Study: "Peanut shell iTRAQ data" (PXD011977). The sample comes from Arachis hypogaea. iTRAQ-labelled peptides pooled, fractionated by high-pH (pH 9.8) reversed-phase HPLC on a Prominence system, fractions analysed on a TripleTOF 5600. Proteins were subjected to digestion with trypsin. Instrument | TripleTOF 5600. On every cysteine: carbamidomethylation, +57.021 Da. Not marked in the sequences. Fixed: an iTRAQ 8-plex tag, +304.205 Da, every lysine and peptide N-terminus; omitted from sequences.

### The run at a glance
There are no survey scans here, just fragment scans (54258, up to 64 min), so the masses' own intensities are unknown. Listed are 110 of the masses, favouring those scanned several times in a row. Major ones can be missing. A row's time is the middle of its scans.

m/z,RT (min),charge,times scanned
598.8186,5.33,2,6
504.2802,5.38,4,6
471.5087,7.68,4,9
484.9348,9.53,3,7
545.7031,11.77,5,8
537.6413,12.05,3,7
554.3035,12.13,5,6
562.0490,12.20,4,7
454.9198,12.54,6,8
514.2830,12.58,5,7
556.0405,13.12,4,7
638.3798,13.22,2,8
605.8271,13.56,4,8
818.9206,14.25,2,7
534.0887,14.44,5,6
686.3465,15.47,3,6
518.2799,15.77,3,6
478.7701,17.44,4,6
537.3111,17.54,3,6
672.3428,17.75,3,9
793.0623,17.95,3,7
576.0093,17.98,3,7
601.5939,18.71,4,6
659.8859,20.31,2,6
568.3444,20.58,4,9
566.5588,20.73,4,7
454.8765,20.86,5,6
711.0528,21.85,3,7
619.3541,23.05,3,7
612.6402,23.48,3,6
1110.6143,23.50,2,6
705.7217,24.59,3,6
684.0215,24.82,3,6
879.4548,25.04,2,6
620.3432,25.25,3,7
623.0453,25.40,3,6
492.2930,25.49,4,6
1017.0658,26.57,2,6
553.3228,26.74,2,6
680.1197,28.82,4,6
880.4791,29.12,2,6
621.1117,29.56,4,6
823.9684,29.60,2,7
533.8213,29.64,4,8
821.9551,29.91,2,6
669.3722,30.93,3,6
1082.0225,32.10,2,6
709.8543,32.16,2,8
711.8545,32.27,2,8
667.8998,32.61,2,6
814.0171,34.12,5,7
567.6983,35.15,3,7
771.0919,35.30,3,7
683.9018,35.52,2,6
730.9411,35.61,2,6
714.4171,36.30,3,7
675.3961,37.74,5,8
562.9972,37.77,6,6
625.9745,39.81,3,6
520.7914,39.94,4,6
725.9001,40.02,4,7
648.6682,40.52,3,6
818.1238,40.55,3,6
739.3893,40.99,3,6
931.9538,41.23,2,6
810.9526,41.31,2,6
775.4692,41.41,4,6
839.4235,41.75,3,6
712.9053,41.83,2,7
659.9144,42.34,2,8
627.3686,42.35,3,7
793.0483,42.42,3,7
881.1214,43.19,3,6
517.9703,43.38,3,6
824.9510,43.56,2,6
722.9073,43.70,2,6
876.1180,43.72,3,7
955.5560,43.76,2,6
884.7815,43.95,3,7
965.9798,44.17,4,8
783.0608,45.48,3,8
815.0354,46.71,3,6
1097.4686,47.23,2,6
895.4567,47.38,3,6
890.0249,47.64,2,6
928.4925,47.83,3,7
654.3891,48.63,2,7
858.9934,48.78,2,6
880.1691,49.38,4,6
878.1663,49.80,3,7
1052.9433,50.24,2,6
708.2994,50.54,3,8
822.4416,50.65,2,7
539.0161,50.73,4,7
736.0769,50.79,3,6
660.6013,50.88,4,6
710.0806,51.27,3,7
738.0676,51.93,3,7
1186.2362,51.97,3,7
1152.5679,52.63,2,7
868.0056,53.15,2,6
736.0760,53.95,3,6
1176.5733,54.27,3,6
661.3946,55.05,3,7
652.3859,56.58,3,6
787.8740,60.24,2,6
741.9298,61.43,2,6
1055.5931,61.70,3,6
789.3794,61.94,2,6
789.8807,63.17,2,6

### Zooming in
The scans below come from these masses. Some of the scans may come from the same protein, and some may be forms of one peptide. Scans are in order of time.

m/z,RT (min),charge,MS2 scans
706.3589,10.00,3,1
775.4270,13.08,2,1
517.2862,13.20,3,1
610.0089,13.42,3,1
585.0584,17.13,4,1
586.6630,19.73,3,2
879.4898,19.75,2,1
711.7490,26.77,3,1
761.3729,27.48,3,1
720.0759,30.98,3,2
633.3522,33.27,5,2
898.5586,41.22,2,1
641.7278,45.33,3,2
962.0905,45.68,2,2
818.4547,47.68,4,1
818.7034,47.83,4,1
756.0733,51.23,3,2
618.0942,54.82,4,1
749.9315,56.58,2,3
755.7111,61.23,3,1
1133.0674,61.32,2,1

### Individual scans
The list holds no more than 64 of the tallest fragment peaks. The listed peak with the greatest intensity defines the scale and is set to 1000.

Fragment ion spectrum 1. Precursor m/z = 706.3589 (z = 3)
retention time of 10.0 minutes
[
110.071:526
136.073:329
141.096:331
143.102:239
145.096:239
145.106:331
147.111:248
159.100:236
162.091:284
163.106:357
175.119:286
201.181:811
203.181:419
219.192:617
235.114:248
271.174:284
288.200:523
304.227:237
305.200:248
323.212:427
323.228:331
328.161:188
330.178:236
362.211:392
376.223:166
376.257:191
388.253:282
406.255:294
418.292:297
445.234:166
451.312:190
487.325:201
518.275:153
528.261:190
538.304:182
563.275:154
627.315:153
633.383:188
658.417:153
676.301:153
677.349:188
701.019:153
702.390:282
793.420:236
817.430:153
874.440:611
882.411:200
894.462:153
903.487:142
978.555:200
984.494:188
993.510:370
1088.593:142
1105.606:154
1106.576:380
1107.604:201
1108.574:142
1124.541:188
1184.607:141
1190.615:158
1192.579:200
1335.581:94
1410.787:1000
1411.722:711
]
Interpretation: TVQCEALHGDISQAQR
Confidence: firm
Source protein: DEAD-box ATP-dependent RNA helicase (Ahy_B07g088496, A0A444YEL8)
Peak labels: 110.071 = immonium H | 175.119 = y1 | 406.255 = b1 | 487.325 = b2-H2O | 633.383 = b3 | 702.390 = y6 | 793.420 = b4 | 817.430 = y7 | 874.440 = y8 | 993.510 = b6 | 1106.576 = b7

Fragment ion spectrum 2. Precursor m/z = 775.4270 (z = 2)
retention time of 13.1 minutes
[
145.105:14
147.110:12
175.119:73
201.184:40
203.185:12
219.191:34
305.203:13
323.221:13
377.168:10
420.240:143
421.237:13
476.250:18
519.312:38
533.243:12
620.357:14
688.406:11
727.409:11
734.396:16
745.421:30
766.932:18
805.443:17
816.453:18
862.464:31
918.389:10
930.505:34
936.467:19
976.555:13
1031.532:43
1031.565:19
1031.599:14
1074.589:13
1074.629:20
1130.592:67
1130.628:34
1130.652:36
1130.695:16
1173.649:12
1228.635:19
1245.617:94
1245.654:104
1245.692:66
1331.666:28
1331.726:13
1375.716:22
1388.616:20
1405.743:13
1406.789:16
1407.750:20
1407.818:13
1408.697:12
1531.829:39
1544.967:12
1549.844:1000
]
Interpretation: DVTNAGLVVSDR
Confidence: firm
Source protein: Uncharacterized protein (Ahy_B03g062459, A0A444ZUC3)
Peak labels: 175.119 = y1 | 420.240 = b1 | 476.250 = y4 | 519.312 = b2 | 620.357 = b3 | 688.406 = y6 | 727.409 = y7-H2O | 734.396 = b4 | 745.421 = y7 | 805.443 = b5 | 816.453 = y8 | 862.464 = b6 | 930.505 = y9 | 1031.532 = y10 | 1074.629 = b8 | 1130.628 = y11 | 1375.716 = b11 | 1549.844 = prec

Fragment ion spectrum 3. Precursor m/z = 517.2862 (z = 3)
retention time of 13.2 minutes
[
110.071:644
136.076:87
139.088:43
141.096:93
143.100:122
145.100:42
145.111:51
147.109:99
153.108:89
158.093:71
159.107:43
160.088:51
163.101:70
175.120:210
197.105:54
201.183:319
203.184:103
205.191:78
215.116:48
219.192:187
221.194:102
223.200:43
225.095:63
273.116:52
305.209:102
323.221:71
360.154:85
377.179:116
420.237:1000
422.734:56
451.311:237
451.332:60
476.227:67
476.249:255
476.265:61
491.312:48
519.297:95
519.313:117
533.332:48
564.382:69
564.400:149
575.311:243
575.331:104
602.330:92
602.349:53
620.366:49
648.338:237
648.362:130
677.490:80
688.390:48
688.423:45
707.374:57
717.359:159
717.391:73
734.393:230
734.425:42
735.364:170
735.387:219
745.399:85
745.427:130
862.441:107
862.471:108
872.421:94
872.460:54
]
Same neutral mass as scan 2, in a different charge state and at about the same time. Shared peaks include scan 2's b2, b3, b4, b6, y1, y4, y6 and y7.
Interpretation: DVTNAGLVVSDR
Confidence: firm
Source protein: Uncharacterized protein (Ahy_B03g062459, A0A444ZUC3)
Peak labels: 158.093 = y1-NH3 | 175.120 = y1 | 273.116 = y2-NH3 | 360.154 = y3-NH3 | 377.179 = y3 | 420.237 = b1 | 476.249 = y4 | 491.312 = a2 | 519.313 = b2 | 575.311 = y5 | 602.349 = b3-H2O | 620.366 = b3 | 688.390 = y6 | 717.359 = b4-NH3 | 734.393 = b4 | 745.427 = y7 | 862.471 = b6

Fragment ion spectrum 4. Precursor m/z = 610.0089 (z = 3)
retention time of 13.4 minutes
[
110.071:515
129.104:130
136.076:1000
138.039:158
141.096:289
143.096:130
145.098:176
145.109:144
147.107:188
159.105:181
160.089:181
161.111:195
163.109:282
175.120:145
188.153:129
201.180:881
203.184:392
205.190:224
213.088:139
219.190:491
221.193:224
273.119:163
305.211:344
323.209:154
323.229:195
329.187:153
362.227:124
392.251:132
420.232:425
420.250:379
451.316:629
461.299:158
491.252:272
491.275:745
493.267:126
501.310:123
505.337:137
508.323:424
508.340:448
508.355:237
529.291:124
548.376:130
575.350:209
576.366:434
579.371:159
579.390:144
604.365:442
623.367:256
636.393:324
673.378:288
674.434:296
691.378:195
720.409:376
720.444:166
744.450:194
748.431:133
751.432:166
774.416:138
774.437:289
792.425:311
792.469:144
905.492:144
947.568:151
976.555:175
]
Interpretation: DAISTLATN(deam)GAGK
Confidence: firm
Source protein: FAS1 domain-containing protein (Ahy_A04g018545, A0A445DDZ5)
Peak labels: 305.211 = whole tag | 392.251 = a1 | 420.232 = b1 | 451.316 = y1 | 491.275 = b2 | 508.340 = y2 | 576.366 = a3 | 579.371 = y3 | 604.365 = b3 | 636.393 = y4 | 673.378 = b4-H2O | 691.378 = b4 | 751.432 = y5 | 774.437 = b5-H2O | 792.425 = b5 | 905.492 = y7-H2O | 976.555 = b7

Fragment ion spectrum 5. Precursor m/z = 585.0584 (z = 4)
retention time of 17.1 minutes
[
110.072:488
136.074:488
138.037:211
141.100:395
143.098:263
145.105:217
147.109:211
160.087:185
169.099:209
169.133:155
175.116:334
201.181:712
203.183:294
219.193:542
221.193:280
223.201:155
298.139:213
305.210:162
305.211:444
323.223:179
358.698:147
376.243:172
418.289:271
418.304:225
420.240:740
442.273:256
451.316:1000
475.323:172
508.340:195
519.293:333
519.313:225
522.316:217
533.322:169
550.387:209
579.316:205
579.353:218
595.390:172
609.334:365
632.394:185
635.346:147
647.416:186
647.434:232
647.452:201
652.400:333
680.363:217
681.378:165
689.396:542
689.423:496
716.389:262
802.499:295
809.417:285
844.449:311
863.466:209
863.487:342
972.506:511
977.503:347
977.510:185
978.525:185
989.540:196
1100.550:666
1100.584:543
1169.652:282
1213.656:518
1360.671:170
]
Interpretation: HHHQQQLFPAEASSFLR
Confidence: firm
Source protein: SHSP domain-containing protein (Ahy_B07g087831, A0A444YD32)
Peak labels: 110.072 = immonium H | 175.116 = y1 | 298.139 = internal PAE | 305.211 = whole tag | 358.698 = b3^2 | 442.273 = b1 | 609.334 = y5 | 680.363 = y6 | 716.389 = b3 | 809.417 = y7 | 844.449 = b4 | 972.506 = b5 | 977.503 = y9 | 1100.550 = b6 | 1213.656 = b7

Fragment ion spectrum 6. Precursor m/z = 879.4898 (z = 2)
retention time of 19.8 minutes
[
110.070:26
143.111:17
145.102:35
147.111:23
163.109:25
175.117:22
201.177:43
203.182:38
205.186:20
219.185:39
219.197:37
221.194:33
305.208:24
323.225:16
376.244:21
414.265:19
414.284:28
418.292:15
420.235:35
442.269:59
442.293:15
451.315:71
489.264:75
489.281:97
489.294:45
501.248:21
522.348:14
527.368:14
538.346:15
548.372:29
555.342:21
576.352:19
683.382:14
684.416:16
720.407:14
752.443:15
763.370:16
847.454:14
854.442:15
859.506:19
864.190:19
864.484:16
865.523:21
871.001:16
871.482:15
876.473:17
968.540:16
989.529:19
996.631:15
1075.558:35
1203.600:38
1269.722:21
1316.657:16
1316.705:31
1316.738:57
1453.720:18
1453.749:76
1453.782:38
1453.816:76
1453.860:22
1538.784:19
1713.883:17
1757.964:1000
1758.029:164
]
Interpretation: HLQSILSADGGLSR
Confidence: good
Source protein: glycine--tRNA ligase (Ahy_A04g017085, A0A445D9W9)
Peak labels: 110.070 = immonium H | 175.117 = y1 | 414.284 = a1 | 442.269 = b1 | 489.281 = y5 | 527.368 = a2 | 555.342 = b2 | 683.382 = b11-H2O^2 | 752.443 = b4-H2O | 865.523 = b5-H2O | 996.631 = b6 | 1075.558 = y11 | 1269.722 = b9 | 1316.705 = y13 | 1757.964 = prec

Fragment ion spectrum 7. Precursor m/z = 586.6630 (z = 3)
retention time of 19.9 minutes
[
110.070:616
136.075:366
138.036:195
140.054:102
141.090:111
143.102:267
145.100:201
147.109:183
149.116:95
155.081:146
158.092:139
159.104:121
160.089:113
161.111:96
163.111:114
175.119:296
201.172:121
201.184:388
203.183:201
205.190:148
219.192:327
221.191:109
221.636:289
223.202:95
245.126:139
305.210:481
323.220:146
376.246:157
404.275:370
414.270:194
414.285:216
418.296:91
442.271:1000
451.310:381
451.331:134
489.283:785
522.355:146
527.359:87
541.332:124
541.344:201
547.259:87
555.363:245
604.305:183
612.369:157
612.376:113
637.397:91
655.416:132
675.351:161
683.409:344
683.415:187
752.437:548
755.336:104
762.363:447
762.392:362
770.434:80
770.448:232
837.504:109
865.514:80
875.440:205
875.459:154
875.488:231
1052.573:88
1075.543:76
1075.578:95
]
Same neutral mass as scan 6, in a different charge state and at about the same time. Shared peaks include that scan's b1, y1, y5 and y11.
Interpretation: HLQSILSADGGLSR
Confidence: firm
Source protein: glycine--tRNA ligase (Ahy_A04g017085, A0A445D9W9)
Peak labels: 110.070 = immonium H | 158.092 = y1-NH3 | 175.119 = y1 | 221.636 = b1^2 | 245.126 = y2-NH3 | 442.271 = b1 | 489.283 = y5 | 527.359 = a2 | 555.363 = b2 | 604.305 = y6 | 655.416 = a3 | 675.351 = y7 | 683.415 = b3 | 752.437 = b4-H2O | 770.448 = b4 | 865.514 = b5-H2O | 875.459 = y9 | 1075.578 = y11

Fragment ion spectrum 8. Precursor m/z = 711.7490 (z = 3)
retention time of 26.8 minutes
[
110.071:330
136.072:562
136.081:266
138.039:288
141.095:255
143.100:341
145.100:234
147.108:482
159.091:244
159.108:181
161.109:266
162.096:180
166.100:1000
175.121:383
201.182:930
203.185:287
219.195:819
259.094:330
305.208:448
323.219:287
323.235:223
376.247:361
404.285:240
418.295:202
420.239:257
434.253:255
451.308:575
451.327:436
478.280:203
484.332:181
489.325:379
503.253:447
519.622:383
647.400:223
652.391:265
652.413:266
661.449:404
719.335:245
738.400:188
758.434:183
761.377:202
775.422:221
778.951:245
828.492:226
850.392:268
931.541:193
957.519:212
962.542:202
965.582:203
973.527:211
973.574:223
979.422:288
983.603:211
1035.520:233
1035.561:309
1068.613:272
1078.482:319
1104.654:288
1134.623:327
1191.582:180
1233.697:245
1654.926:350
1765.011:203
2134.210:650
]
Interpretation: ALSPARALSPARAHSPAR
Confidence: fair
Source protein: Uncharacterized protein (Ahy_A07g032369, A0A445C6Z2), if the peptide is right
Peak labels: 110.071 = immonium H | 175.121 = y1 | 376.247 = b1 | 962.542 = y9 | 1233.697 = y12

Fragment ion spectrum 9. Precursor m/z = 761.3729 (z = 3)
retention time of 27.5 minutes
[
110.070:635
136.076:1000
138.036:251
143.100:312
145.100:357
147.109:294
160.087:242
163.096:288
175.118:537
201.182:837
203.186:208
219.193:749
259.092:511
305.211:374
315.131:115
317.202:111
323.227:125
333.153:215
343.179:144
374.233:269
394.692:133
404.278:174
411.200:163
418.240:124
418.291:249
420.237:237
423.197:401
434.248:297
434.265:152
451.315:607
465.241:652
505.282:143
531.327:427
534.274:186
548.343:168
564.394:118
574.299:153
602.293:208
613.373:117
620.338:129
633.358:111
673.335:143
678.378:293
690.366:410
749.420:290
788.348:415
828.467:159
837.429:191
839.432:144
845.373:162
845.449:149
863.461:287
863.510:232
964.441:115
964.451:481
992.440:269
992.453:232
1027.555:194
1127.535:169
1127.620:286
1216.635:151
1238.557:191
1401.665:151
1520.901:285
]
Interpretation: CHAN(deam)GFYTYNAFITAAR
Confidence: firm
Source protein: chitinase (Ahy_A01g003887, A0A445EUL2)
Peak labels: 110.070 = immonium H | 136.076 = immonium Y | 175.118 = y1 | 305.211 = whole tag | 333.153 = internal NAF | 394.692 = b4^2 | 418.240 = y4 | 423.197 = b5^2 | 465.241 = b1 | 531.327 = y5 | 574.299 = a2 | 602.293 = b2 | 673.335 = b3 | 678.378 = y6 | 749.420 = y7 | 788.348 = b4 | 845.373 = b5 | 845.449 = y8-H2O | 863.461 = y8 | 964.451 = a6 | 992.453 = b6 | 1238.557 = b8-H2O

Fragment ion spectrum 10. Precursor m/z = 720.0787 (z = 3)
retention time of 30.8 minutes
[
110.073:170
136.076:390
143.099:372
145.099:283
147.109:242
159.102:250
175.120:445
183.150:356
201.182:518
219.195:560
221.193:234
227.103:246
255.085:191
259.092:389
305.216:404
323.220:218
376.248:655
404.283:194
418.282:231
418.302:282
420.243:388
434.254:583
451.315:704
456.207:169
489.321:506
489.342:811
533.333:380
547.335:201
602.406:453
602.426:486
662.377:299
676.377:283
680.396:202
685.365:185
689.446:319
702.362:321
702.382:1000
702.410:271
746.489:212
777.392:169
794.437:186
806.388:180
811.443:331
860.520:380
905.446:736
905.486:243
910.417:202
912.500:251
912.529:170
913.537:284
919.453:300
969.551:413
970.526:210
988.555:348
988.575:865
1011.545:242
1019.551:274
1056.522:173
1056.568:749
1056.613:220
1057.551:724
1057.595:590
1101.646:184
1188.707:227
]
Interpretation: no peptide assigned
A peptide near this m/z would explain some peaks: ALLSGNQISGPIPESLTR/3 at m/z 719.74, with 175.120 = y1 | 689.446 = b4 | 702.382 = y6 | 860.520 = b6 | 988.575 = b7 | 1056.568 = y10

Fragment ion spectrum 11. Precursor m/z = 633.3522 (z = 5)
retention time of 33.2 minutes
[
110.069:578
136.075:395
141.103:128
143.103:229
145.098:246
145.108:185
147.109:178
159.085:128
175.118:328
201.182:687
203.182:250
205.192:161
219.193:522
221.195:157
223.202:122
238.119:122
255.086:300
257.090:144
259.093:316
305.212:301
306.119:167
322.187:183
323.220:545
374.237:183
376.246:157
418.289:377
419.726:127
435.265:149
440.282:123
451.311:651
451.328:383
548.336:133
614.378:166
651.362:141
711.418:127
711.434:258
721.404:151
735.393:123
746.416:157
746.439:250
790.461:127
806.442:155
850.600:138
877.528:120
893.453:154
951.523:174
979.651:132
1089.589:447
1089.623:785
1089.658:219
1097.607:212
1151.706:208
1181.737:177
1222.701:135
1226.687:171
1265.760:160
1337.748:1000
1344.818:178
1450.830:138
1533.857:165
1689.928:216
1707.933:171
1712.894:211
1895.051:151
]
Interpretation: LKEDGADITANSLHPGTIATNLFR
Confidence: firm
Source protein: Short-chain dehydrogenase TIC 32 (Ahy_A09g042502, A0A445BG39)
Peak labels: 110.069 = immonium H | 175.118 = y1 | 305.212 = whole tag | 322.187 = y2 | 418.289 = b1 | 435.265 = y3 | 721.404 = y6 | 806.442 = y15^2 | 850.600 = b2 | 979.651 = b3 | 1089.589 = y10 | 1151.706 = b5 | 1222.701 = b6 | 1226.687 = y11 | 1337.748 = b7 | 1450.830 = b8 | 1533.857 = b9-H2O | 1712.894 = y16

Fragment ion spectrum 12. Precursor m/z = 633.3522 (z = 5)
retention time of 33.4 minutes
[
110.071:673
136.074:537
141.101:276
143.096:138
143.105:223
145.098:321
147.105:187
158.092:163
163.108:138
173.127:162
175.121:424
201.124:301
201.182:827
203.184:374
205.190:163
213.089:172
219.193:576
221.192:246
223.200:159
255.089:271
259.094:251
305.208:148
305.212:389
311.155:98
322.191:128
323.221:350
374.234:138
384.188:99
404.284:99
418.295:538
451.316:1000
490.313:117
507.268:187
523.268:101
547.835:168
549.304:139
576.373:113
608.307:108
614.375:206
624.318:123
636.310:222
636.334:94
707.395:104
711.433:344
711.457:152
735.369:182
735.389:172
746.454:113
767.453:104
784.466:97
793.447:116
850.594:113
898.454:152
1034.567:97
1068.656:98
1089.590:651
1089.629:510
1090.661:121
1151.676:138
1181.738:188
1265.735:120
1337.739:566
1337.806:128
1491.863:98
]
The same precursor as scan 11 and at about the same time. Recurring here: that scan's b1, b2, b7, y1, y2 and y10.
Interpretation: LKEDGADITANSLHPGTIATNLFR
Confidence: good
Source protein: Short-chain dehydrogenase TIC 32 (Ahy_A09g042502, A0A445BG39)
Peak labels: 110.071 = immonium H | 158.092 = y1-NH3 | 175.121 = y1 | 305.212 = whole tag | 322.191 = y2 | 418.295 = b1 | 490.313 = b3^2 | 547.835 = b4^2 | 549.304 = y4 | 767.453 = b9-H2O^2 | 850.594 = b2 | 1089.590 = y10 | 1151.676 = b5 | 1337.739 = b7

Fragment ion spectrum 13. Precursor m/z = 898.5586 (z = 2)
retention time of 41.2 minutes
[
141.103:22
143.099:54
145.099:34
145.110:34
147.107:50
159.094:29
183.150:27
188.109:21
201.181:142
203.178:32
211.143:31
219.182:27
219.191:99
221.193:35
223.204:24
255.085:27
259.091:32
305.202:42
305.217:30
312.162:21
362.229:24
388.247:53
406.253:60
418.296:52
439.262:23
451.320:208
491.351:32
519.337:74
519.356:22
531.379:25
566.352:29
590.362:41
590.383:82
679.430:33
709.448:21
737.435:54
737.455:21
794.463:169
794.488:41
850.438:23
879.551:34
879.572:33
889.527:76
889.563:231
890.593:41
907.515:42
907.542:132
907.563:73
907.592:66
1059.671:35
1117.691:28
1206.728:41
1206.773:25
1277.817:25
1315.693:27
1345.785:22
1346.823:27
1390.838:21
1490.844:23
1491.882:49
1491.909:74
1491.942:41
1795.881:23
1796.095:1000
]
Interpretation: TLAFGIPIIDK
Confidence: firm
Source protein: DEAD-box ATP-dependent RNA helicase (Ahy_B07g088496, A0A444YEL8)
Peak labels: 406.253 = b1 | 451.320 = y1 | 491.351 = a2 | 519.337 = b2 | 566.352 = y2 | 590.383 = b3 | 679.430 = y3 | 737.455 = b4 | 794.463 = b5 | 889.563 = y5 | 907.563 = b6 | 1059.671 = y7 | 1117.691 = b8 | 1206.728 = y8 | 1345.785 = b10 | 1390.838 = y10

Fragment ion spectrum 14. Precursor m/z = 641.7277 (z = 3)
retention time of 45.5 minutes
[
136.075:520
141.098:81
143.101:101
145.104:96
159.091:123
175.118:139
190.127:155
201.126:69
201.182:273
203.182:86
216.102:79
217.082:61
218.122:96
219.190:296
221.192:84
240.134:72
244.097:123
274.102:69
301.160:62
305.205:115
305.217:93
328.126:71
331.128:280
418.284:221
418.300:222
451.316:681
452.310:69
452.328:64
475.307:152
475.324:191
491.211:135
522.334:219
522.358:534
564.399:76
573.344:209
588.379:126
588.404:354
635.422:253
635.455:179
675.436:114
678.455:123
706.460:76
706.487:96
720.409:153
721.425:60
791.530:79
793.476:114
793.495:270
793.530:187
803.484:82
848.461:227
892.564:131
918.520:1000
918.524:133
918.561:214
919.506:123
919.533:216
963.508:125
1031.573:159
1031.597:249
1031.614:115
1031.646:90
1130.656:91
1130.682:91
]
Interpretation: LGISQDIVSALAK
Confidence: firm
Source protein: DEAD-box ATP-dependent RNA helicase (Ahy_B07g088496, A0A444YEL8)
Peak labels: 331.128 = internal SQD | 418.300 = b1 | 451.316 = y1 | 475.324 = b2 | 522.358 = y2 | 588.404 = b3 | 675.436 = b4 | 706.487 = y4 | 793.495 = y5 | 803.484 = b5 | 892.564 = y6 | 918.520 = b6 | 1031.597 = b7 | 1130.682 = b8

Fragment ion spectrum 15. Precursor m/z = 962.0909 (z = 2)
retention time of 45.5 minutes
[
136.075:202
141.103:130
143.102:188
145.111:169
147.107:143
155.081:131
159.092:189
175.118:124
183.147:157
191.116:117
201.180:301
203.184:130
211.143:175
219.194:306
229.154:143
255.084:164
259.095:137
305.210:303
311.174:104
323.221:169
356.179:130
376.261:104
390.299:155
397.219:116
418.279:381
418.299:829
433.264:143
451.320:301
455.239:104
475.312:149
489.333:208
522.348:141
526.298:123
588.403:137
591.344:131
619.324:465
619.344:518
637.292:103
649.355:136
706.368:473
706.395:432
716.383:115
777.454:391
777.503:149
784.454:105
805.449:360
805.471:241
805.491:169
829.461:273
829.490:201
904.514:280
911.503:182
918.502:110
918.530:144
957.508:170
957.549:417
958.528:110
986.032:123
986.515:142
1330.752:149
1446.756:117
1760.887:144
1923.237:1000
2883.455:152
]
Same neutral mass as scan 14, in a different charge state and at about the same time. Recurring here: that scan's b1, b2, b3, b6, y1 and y2.
Interpretation: LGISQDIVSALAK
Confidence: good
Source protein: DEAD-box ATP-dependent RNA helicase (Ahy_B07g088496, A0A444YEL8)
Peak labels: 390.299 = a1 | 418.299 = b1 | 451.320 = y1 | 475.312 = b2 | 522.348 = y2 | 588.403 = b3 | 918.530 = b6

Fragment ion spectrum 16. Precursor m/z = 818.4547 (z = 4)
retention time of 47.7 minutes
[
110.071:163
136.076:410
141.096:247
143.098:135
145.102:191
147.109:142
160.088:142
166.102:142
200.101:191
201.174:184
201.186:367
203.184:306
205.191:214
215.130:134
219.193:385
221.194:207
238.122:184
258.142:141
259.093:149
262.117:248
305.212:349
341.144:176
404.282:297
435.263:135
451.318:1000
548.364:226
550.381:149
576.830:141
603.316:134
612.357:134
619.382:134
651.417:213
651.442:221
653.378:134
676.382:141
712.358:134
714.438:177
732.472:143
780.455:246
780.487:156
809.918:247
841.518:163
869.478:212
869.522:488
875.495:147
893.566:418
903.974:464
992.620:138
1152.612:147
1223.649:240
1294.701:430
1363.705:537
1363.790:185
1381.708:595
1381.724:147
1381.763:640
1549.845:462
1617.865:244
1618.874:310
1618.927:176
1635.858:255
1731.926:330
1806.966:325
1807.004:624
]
Interpretation: VAGSIHPGEAASPASLGMAAGAAVLETVK
Confidence: firm
Source protein: Thioredoxin domain-containing protein (Ahy_B03g063225, A0A444ZWJ4)
Peak labels: 110.071 = immonium H | 200.101 = internal AAG | 305.212 = whole tag | 404.282 = b1 | 435.263 = b6^2 | 451.318 = y1 | 550.381 = y2 | 576.830 = b9^2 | 619.382 = b4 | 651.442 = y3 | 714.438 = b5-H2O | 780.487 = y4 | 809.918 = b15-H2O^2 | 841.518 = a6 | 869.522 = b6 | 893.566 = y5 | 903.974 = b17^2 | 992.620 = y6 | 1152.612 = b9 | 1223.649 = b10 | 1294.701 = b11 | 1363.705 = b12-H2O | 1381.724 = b12 | 1549.845 = b14 | 1618.874 = b15-H2O | 1731.926 = b16-H2O | 1806.966 = b17

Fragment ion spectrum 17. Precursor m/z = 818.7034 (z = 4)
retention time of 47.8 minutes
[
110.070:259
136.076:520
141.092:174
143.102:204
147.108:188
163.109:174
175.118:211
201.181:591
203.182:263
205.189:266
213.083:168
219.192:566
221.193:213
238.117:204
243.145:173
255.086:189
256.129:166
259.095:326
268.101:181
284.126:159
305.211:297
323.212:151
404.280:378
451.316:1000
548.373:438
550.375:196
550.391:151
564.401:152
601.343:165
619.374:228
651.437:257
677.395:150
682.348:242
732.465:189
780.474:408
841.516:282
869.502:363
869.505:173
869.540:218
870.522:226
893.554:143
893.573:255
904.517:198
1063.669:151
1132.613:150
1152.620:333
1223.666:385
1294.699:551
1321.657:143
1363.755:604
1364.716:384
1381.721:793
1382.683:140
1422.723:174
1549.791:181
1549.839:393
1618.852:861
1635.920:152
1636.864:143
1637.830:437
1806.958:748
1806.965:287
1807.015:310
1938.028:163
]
Interpretation: VAGSIHPGEAASPASLGMAAGAAVLETVK as its M+1 isotope
Confidence: firm
Source protein: Thioredoxin domain-containing protein (Ahy_B03g063225, A0A444ZWJ4)
Peak labels: 110.070 = immonium H | 238.117 = internal ASP-H2O | 256.129 = internal ASP | 284.126 = internal PGE | 305.211 = whole tag | 404.280 = b1 | 451.316 = y1 | 550.391 = y2 | 619.374 = b4 | 651.437 = y3 | 732.465 = b5 | 780.474 = y4 | 841.516 = a6 | 869.505 = b6 | 893.554 = y5 | 1063.669 = y7 | 1152.620 = b9 | 1223.666 = b10 | 1294.699 = b11 | 1381.721 = b12 | 1549.839 = b14 | 1618.852 = b15-H2O | 1636.864 = b15 | 1806.965 = b17 | 1938.028 = b18

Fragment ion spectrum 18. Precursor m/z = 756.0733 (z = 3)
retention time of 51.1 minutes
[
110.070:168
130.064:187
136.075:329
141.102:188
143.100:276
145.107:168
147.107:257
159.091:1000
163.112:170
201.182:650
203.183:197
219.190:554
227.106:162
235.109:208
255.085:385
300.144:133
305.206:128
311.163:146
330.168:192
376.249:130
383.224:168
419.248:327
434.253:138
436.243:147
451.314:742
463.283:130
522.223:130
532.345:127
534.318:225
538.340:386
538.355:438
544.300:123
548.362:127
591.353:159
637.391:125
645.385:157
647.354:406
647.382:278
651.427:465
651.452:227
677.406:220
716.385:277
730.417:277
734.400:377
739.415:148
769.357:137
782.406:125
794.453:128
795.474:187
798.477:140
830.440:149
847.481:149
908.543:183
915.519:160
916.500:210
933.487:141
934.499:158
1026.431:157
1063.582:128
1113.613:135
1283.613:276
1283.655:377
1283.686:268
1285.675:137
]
Interpretation: unassigned

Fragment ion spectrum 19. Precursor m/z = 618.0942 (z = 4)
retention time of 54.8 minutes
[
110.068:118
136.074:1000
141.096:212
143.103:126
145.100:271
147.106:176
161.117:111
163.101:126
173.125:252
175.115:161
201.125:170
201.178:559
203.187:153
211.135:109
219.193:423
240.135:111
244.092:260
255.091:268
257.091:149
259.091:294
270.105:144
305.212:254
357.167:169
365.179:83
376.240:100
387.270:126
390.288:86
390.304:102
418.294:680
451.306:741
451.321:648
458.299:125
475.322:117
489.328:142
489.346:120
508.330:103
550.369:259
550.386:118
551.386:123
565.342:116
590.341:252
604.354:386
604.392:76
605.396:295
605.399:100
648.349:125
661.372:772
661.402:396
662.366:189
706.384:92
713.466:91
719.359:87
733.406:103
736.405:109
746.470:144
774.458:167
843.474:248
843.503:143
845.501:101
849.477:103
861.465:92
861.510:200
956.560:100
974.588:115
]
Interpretation: LADGISLYSIATDMYVK as its M+1 isotope
Confidence: firm
Source protein: DEAD-box ATP-dependent RNA helicase (Ahy_B07g088496, A0A444YEL8)
Peak labels: 136.074 = immonium Y | 244.092 = internal ADG | 305.212 = whole tag | 390.304 = a1 | 418.294 = b1 | 451.321 = y1 | 489.328 = b2 | 550.386 = y2 | 551.386 = y2 isotope | 604.354 = b3 | 661.372 = b4 | 746.470 = a5 | 774.458 = b5 | 843.474 = b6-H2O | 861.510 = b6 | 956.560 = b7-H2O | 974.588 = b7

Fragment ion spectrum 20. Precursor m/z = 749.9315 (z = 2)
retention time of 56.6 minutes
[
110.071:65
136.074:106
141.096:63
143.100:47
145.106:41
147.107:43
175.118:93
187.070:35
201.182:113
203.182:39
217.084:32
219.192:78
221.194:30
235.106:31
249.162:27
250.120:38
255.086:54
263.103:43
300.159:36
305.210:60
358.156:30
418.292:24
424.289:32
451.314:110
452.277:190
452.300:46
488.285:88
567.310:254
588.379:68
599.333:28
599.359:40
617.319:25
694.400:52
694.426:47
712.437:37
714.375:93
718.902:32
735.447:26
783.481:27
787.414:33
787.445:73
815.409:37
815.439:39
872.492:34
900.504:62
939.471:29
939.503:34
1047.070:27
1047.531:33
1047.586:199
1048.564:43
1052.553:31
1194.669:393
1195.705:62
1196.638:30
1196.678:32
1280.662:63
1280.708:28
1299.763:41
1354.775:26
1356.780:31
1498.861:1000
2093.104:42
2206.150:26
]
Interpretation: FFLAVEALER
Confidence: firm
Source protein: Uncharacterized protein (Ahy_B03g062459, A0A444ZUC3)
Peak labels: 175.118 = y1 | 300.159 = y5-H2O^2 | 424.289 = a1 | 452.277 = b1 | 488.285 = y4 | 599.359 = b2 | 617.319 = y5 | 694.426 = b3-H2O | 712.437 = b3 | 783.481 = b4 | 787.445 = y7 | 900.504 = y8 | 1047.586 = y9 | 1195.705 = b8 | 1498.861 = prec

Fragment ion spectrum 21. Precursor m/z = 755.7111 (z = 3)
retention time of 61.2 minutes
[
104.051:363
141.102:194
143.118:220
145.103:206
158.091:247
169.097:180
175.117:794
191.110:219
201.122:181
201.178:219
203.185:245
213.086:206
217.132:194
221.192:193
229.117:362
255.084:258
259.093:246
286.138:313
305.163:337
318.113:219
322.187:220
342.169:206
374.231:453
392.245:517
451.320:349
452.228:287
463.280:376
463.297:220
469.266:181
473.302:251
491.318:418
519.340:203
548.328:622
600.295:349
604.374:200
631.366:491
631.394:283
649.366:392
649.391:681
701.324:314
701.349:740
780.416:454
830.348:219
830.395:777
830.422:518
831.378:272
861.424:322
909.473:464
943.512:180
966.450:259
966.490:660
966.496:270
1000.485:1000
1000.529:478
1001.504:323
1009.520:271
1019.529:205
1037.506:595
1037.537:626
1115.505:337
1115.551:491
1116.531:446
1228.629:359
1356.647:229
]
Interpretation: SVGTMEGALDGIETMFFR
Confidence: firm
Source protein: Uncharacterized protein (Ahy_A04g017521, A0A445DB76)
Peak labels: 104.051 = immonium M | 158.091 = y1-NH3 | 175.117 = y1 | 201.122 = internal LD-CO | 229.117 = internal LD | 286.138 = internal LDG | 305.163 = y2-NH3 | 318.113 = internal MEG | 322.187 = y2 | 342.169 = y5-H2O^2 | 392.245 = b1 | 452.228 = y3-NH3 | 473.302 = b2-H2O | 491.318 = b2 | 548.328 = b3 | 600.295 = y4 | 631.366 = b4-H2O | 649.391 = b4 | 701.349 = y5 | 780.416 = b5 | 830.395 = y6 | 909.473 = b6 | 966.490 = b7 | 1000.485 = y8 | 1019.529 = b8-H2O | 1037.537 = b8 | 1115.505 = y9 | 1356.647 = y12

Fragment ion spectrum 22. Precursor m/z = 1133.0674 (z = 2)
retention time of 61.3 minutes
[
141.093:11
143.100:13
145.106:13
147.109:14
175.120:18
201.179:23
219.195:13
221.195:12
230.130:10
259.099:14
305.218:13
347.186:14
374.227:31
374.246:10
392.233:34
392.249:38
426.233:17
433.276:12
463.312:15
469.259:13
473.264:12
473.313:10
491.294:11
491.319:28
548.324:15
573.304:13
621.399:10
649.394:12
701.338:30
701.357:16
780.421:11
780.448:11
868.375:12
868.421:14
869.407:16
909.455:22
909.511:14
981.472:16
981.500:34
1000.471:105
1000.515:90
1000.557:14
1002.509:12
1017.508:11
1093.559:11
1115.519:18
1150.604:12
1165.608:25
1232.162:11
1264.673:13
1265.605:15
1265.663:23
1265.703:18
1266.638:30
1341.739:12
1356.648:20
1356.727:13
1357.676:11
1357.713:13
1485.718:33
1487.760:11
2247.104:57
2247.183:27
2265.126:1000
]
The same neutral mass as scan 21, at another charge and at about the same time. The peaks in common include scan 21's b3, b4, b5, b6, y1, y5, y9 and y12.
Interpretation: SVGTMEGALDGIETMFFR
Confidence: good
Source protein: Uncharacterized protein (Ahy_A04g017521, A0A445DB76)
Peak labels: 175.120 = y1 | 392.249 = b1 | 463.312 = a2 | 469.259 = y3 | 491.319 = b2 | 548.324 = b3 | 649.394 = b4 | 701.338 = y5 | 780.421 = b5 | 909.455 = b6 | 1115.519 = y9 | 1150.604 = b9 | 1356.648 = y12 | 1485.718 = y13 | 2265.126 = prec

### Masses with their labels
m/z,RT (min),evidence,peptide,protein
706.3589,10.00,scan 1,TVQCEALHGDISQAQR,DEAD-box ATP-dependent RNA helicase (A0A444YEL8)
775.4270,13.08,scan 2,DVTNAGLVVSDR,Uncharacterized protein (A0A444ZUC3)
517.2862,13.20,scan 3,DVTNAGLVVSDR,Uncharacterized protein (A0A444ZUC3)
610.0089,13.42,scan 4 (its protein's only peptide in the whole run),DAISTLATN(deam)GAGK,FAS1 domain-containing protein (A0A445DDZ5) (rests on one peptide)
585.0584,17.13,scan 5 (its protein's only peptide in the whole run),HHHQQQLFPAEASSFLR,SHSP domain-containing protein (A0A444YD32) (rests on one peptide)
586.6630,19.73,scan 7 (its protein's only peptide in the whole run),HLQSILSADGGLSR,glycine--tRNA ligase (A0A445D9W9) (rests on one peptide)
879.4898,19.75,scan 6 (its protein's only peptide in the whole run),HLQSILSADGGLSR,glycine--tRNA ligase (A0A445D9W9) (rests on one peptide)
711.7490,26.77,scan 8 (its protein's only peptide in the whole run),ALSPARALSPARAHSPAR (uncertain),"Uncharacterized protein (A0A445C6Z2), if the peptide is right (rests on one peptide)"
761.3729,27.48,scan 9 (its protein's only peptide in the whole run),CHAN(deam)GFYTYNAFITAAR,chitinase (A0A445EUL2) (rests on one peptide)
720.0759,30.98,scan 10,no label,-
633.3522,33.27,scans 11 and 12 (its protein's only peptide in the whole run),LKEDGADITANSLHPGTIATNLFR,Short-chain dehydrogenase TIC 32 (A0A445BG39) (rests on one peptide)
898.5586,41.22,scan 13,TLAFGIPIIDK,DEAD-box ATP-dependent RNA helicase (A0A444YEL8)
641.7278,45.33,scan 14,LGISQDIVSALAK,DEAD-box ATP-dependent RNA helicase (A0A444YEL8)
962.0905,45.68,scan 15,LGISQDIVSALAK,DEAD-box ATP-dependent RNA helicase (A0A444YEL8)
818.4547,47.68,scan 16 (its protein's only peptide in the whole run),VAGSIHPGEAASPASLGMAAGAAVLETVK,Thioredoxin domain-containing protein (A0A444ZWJ4) (rests on one peptide)
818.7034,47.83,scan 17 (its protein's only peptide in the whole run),VAGSIHPGEAASPASLGMAAGAAVLETVK as its M+1 isotope,Thioredoxin domain-containing protein (A0A444ZWJ4) (rests on one peptide)
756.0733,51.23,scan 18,no label,-
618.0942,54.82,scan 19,LADGISLYSIATDMYVK as its M+1 isotope,DEAD-box ATP-dependent RNA helicase (A0A444YEL8)
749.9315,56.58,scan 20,FFLAVEALER,Uncharacterized protein (A0A444ZUC3)
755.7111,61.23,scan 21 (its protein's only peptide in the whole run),SVGTMEGALDGIETMFFR,Uncharacterized protein (A0A445DB76) (rests on one peptide)
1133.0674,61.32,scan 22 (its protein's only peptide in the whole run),SVGTMEGALDGIETMFFR,Uncharacterized protein (A0A445DB76) (rests on one peptide)

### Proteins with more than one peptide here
- Scans 1, 13, 14, 15 and 19: 4 peptides of DEAD-box ATP-dependent RNA helicase (Ahy_B07g088496, A0A444YEL8). These scans cover residues 108-120, 154-164, 343-359 and 422-437 of its 683 residues.
- Scans 2, 3 and 20: 2 peptides of Uncharacterized protein (Ahy_B03g062459, A0A444ZUC3). These scans cover residues 11-22 and 894-903 of its 1305 residues.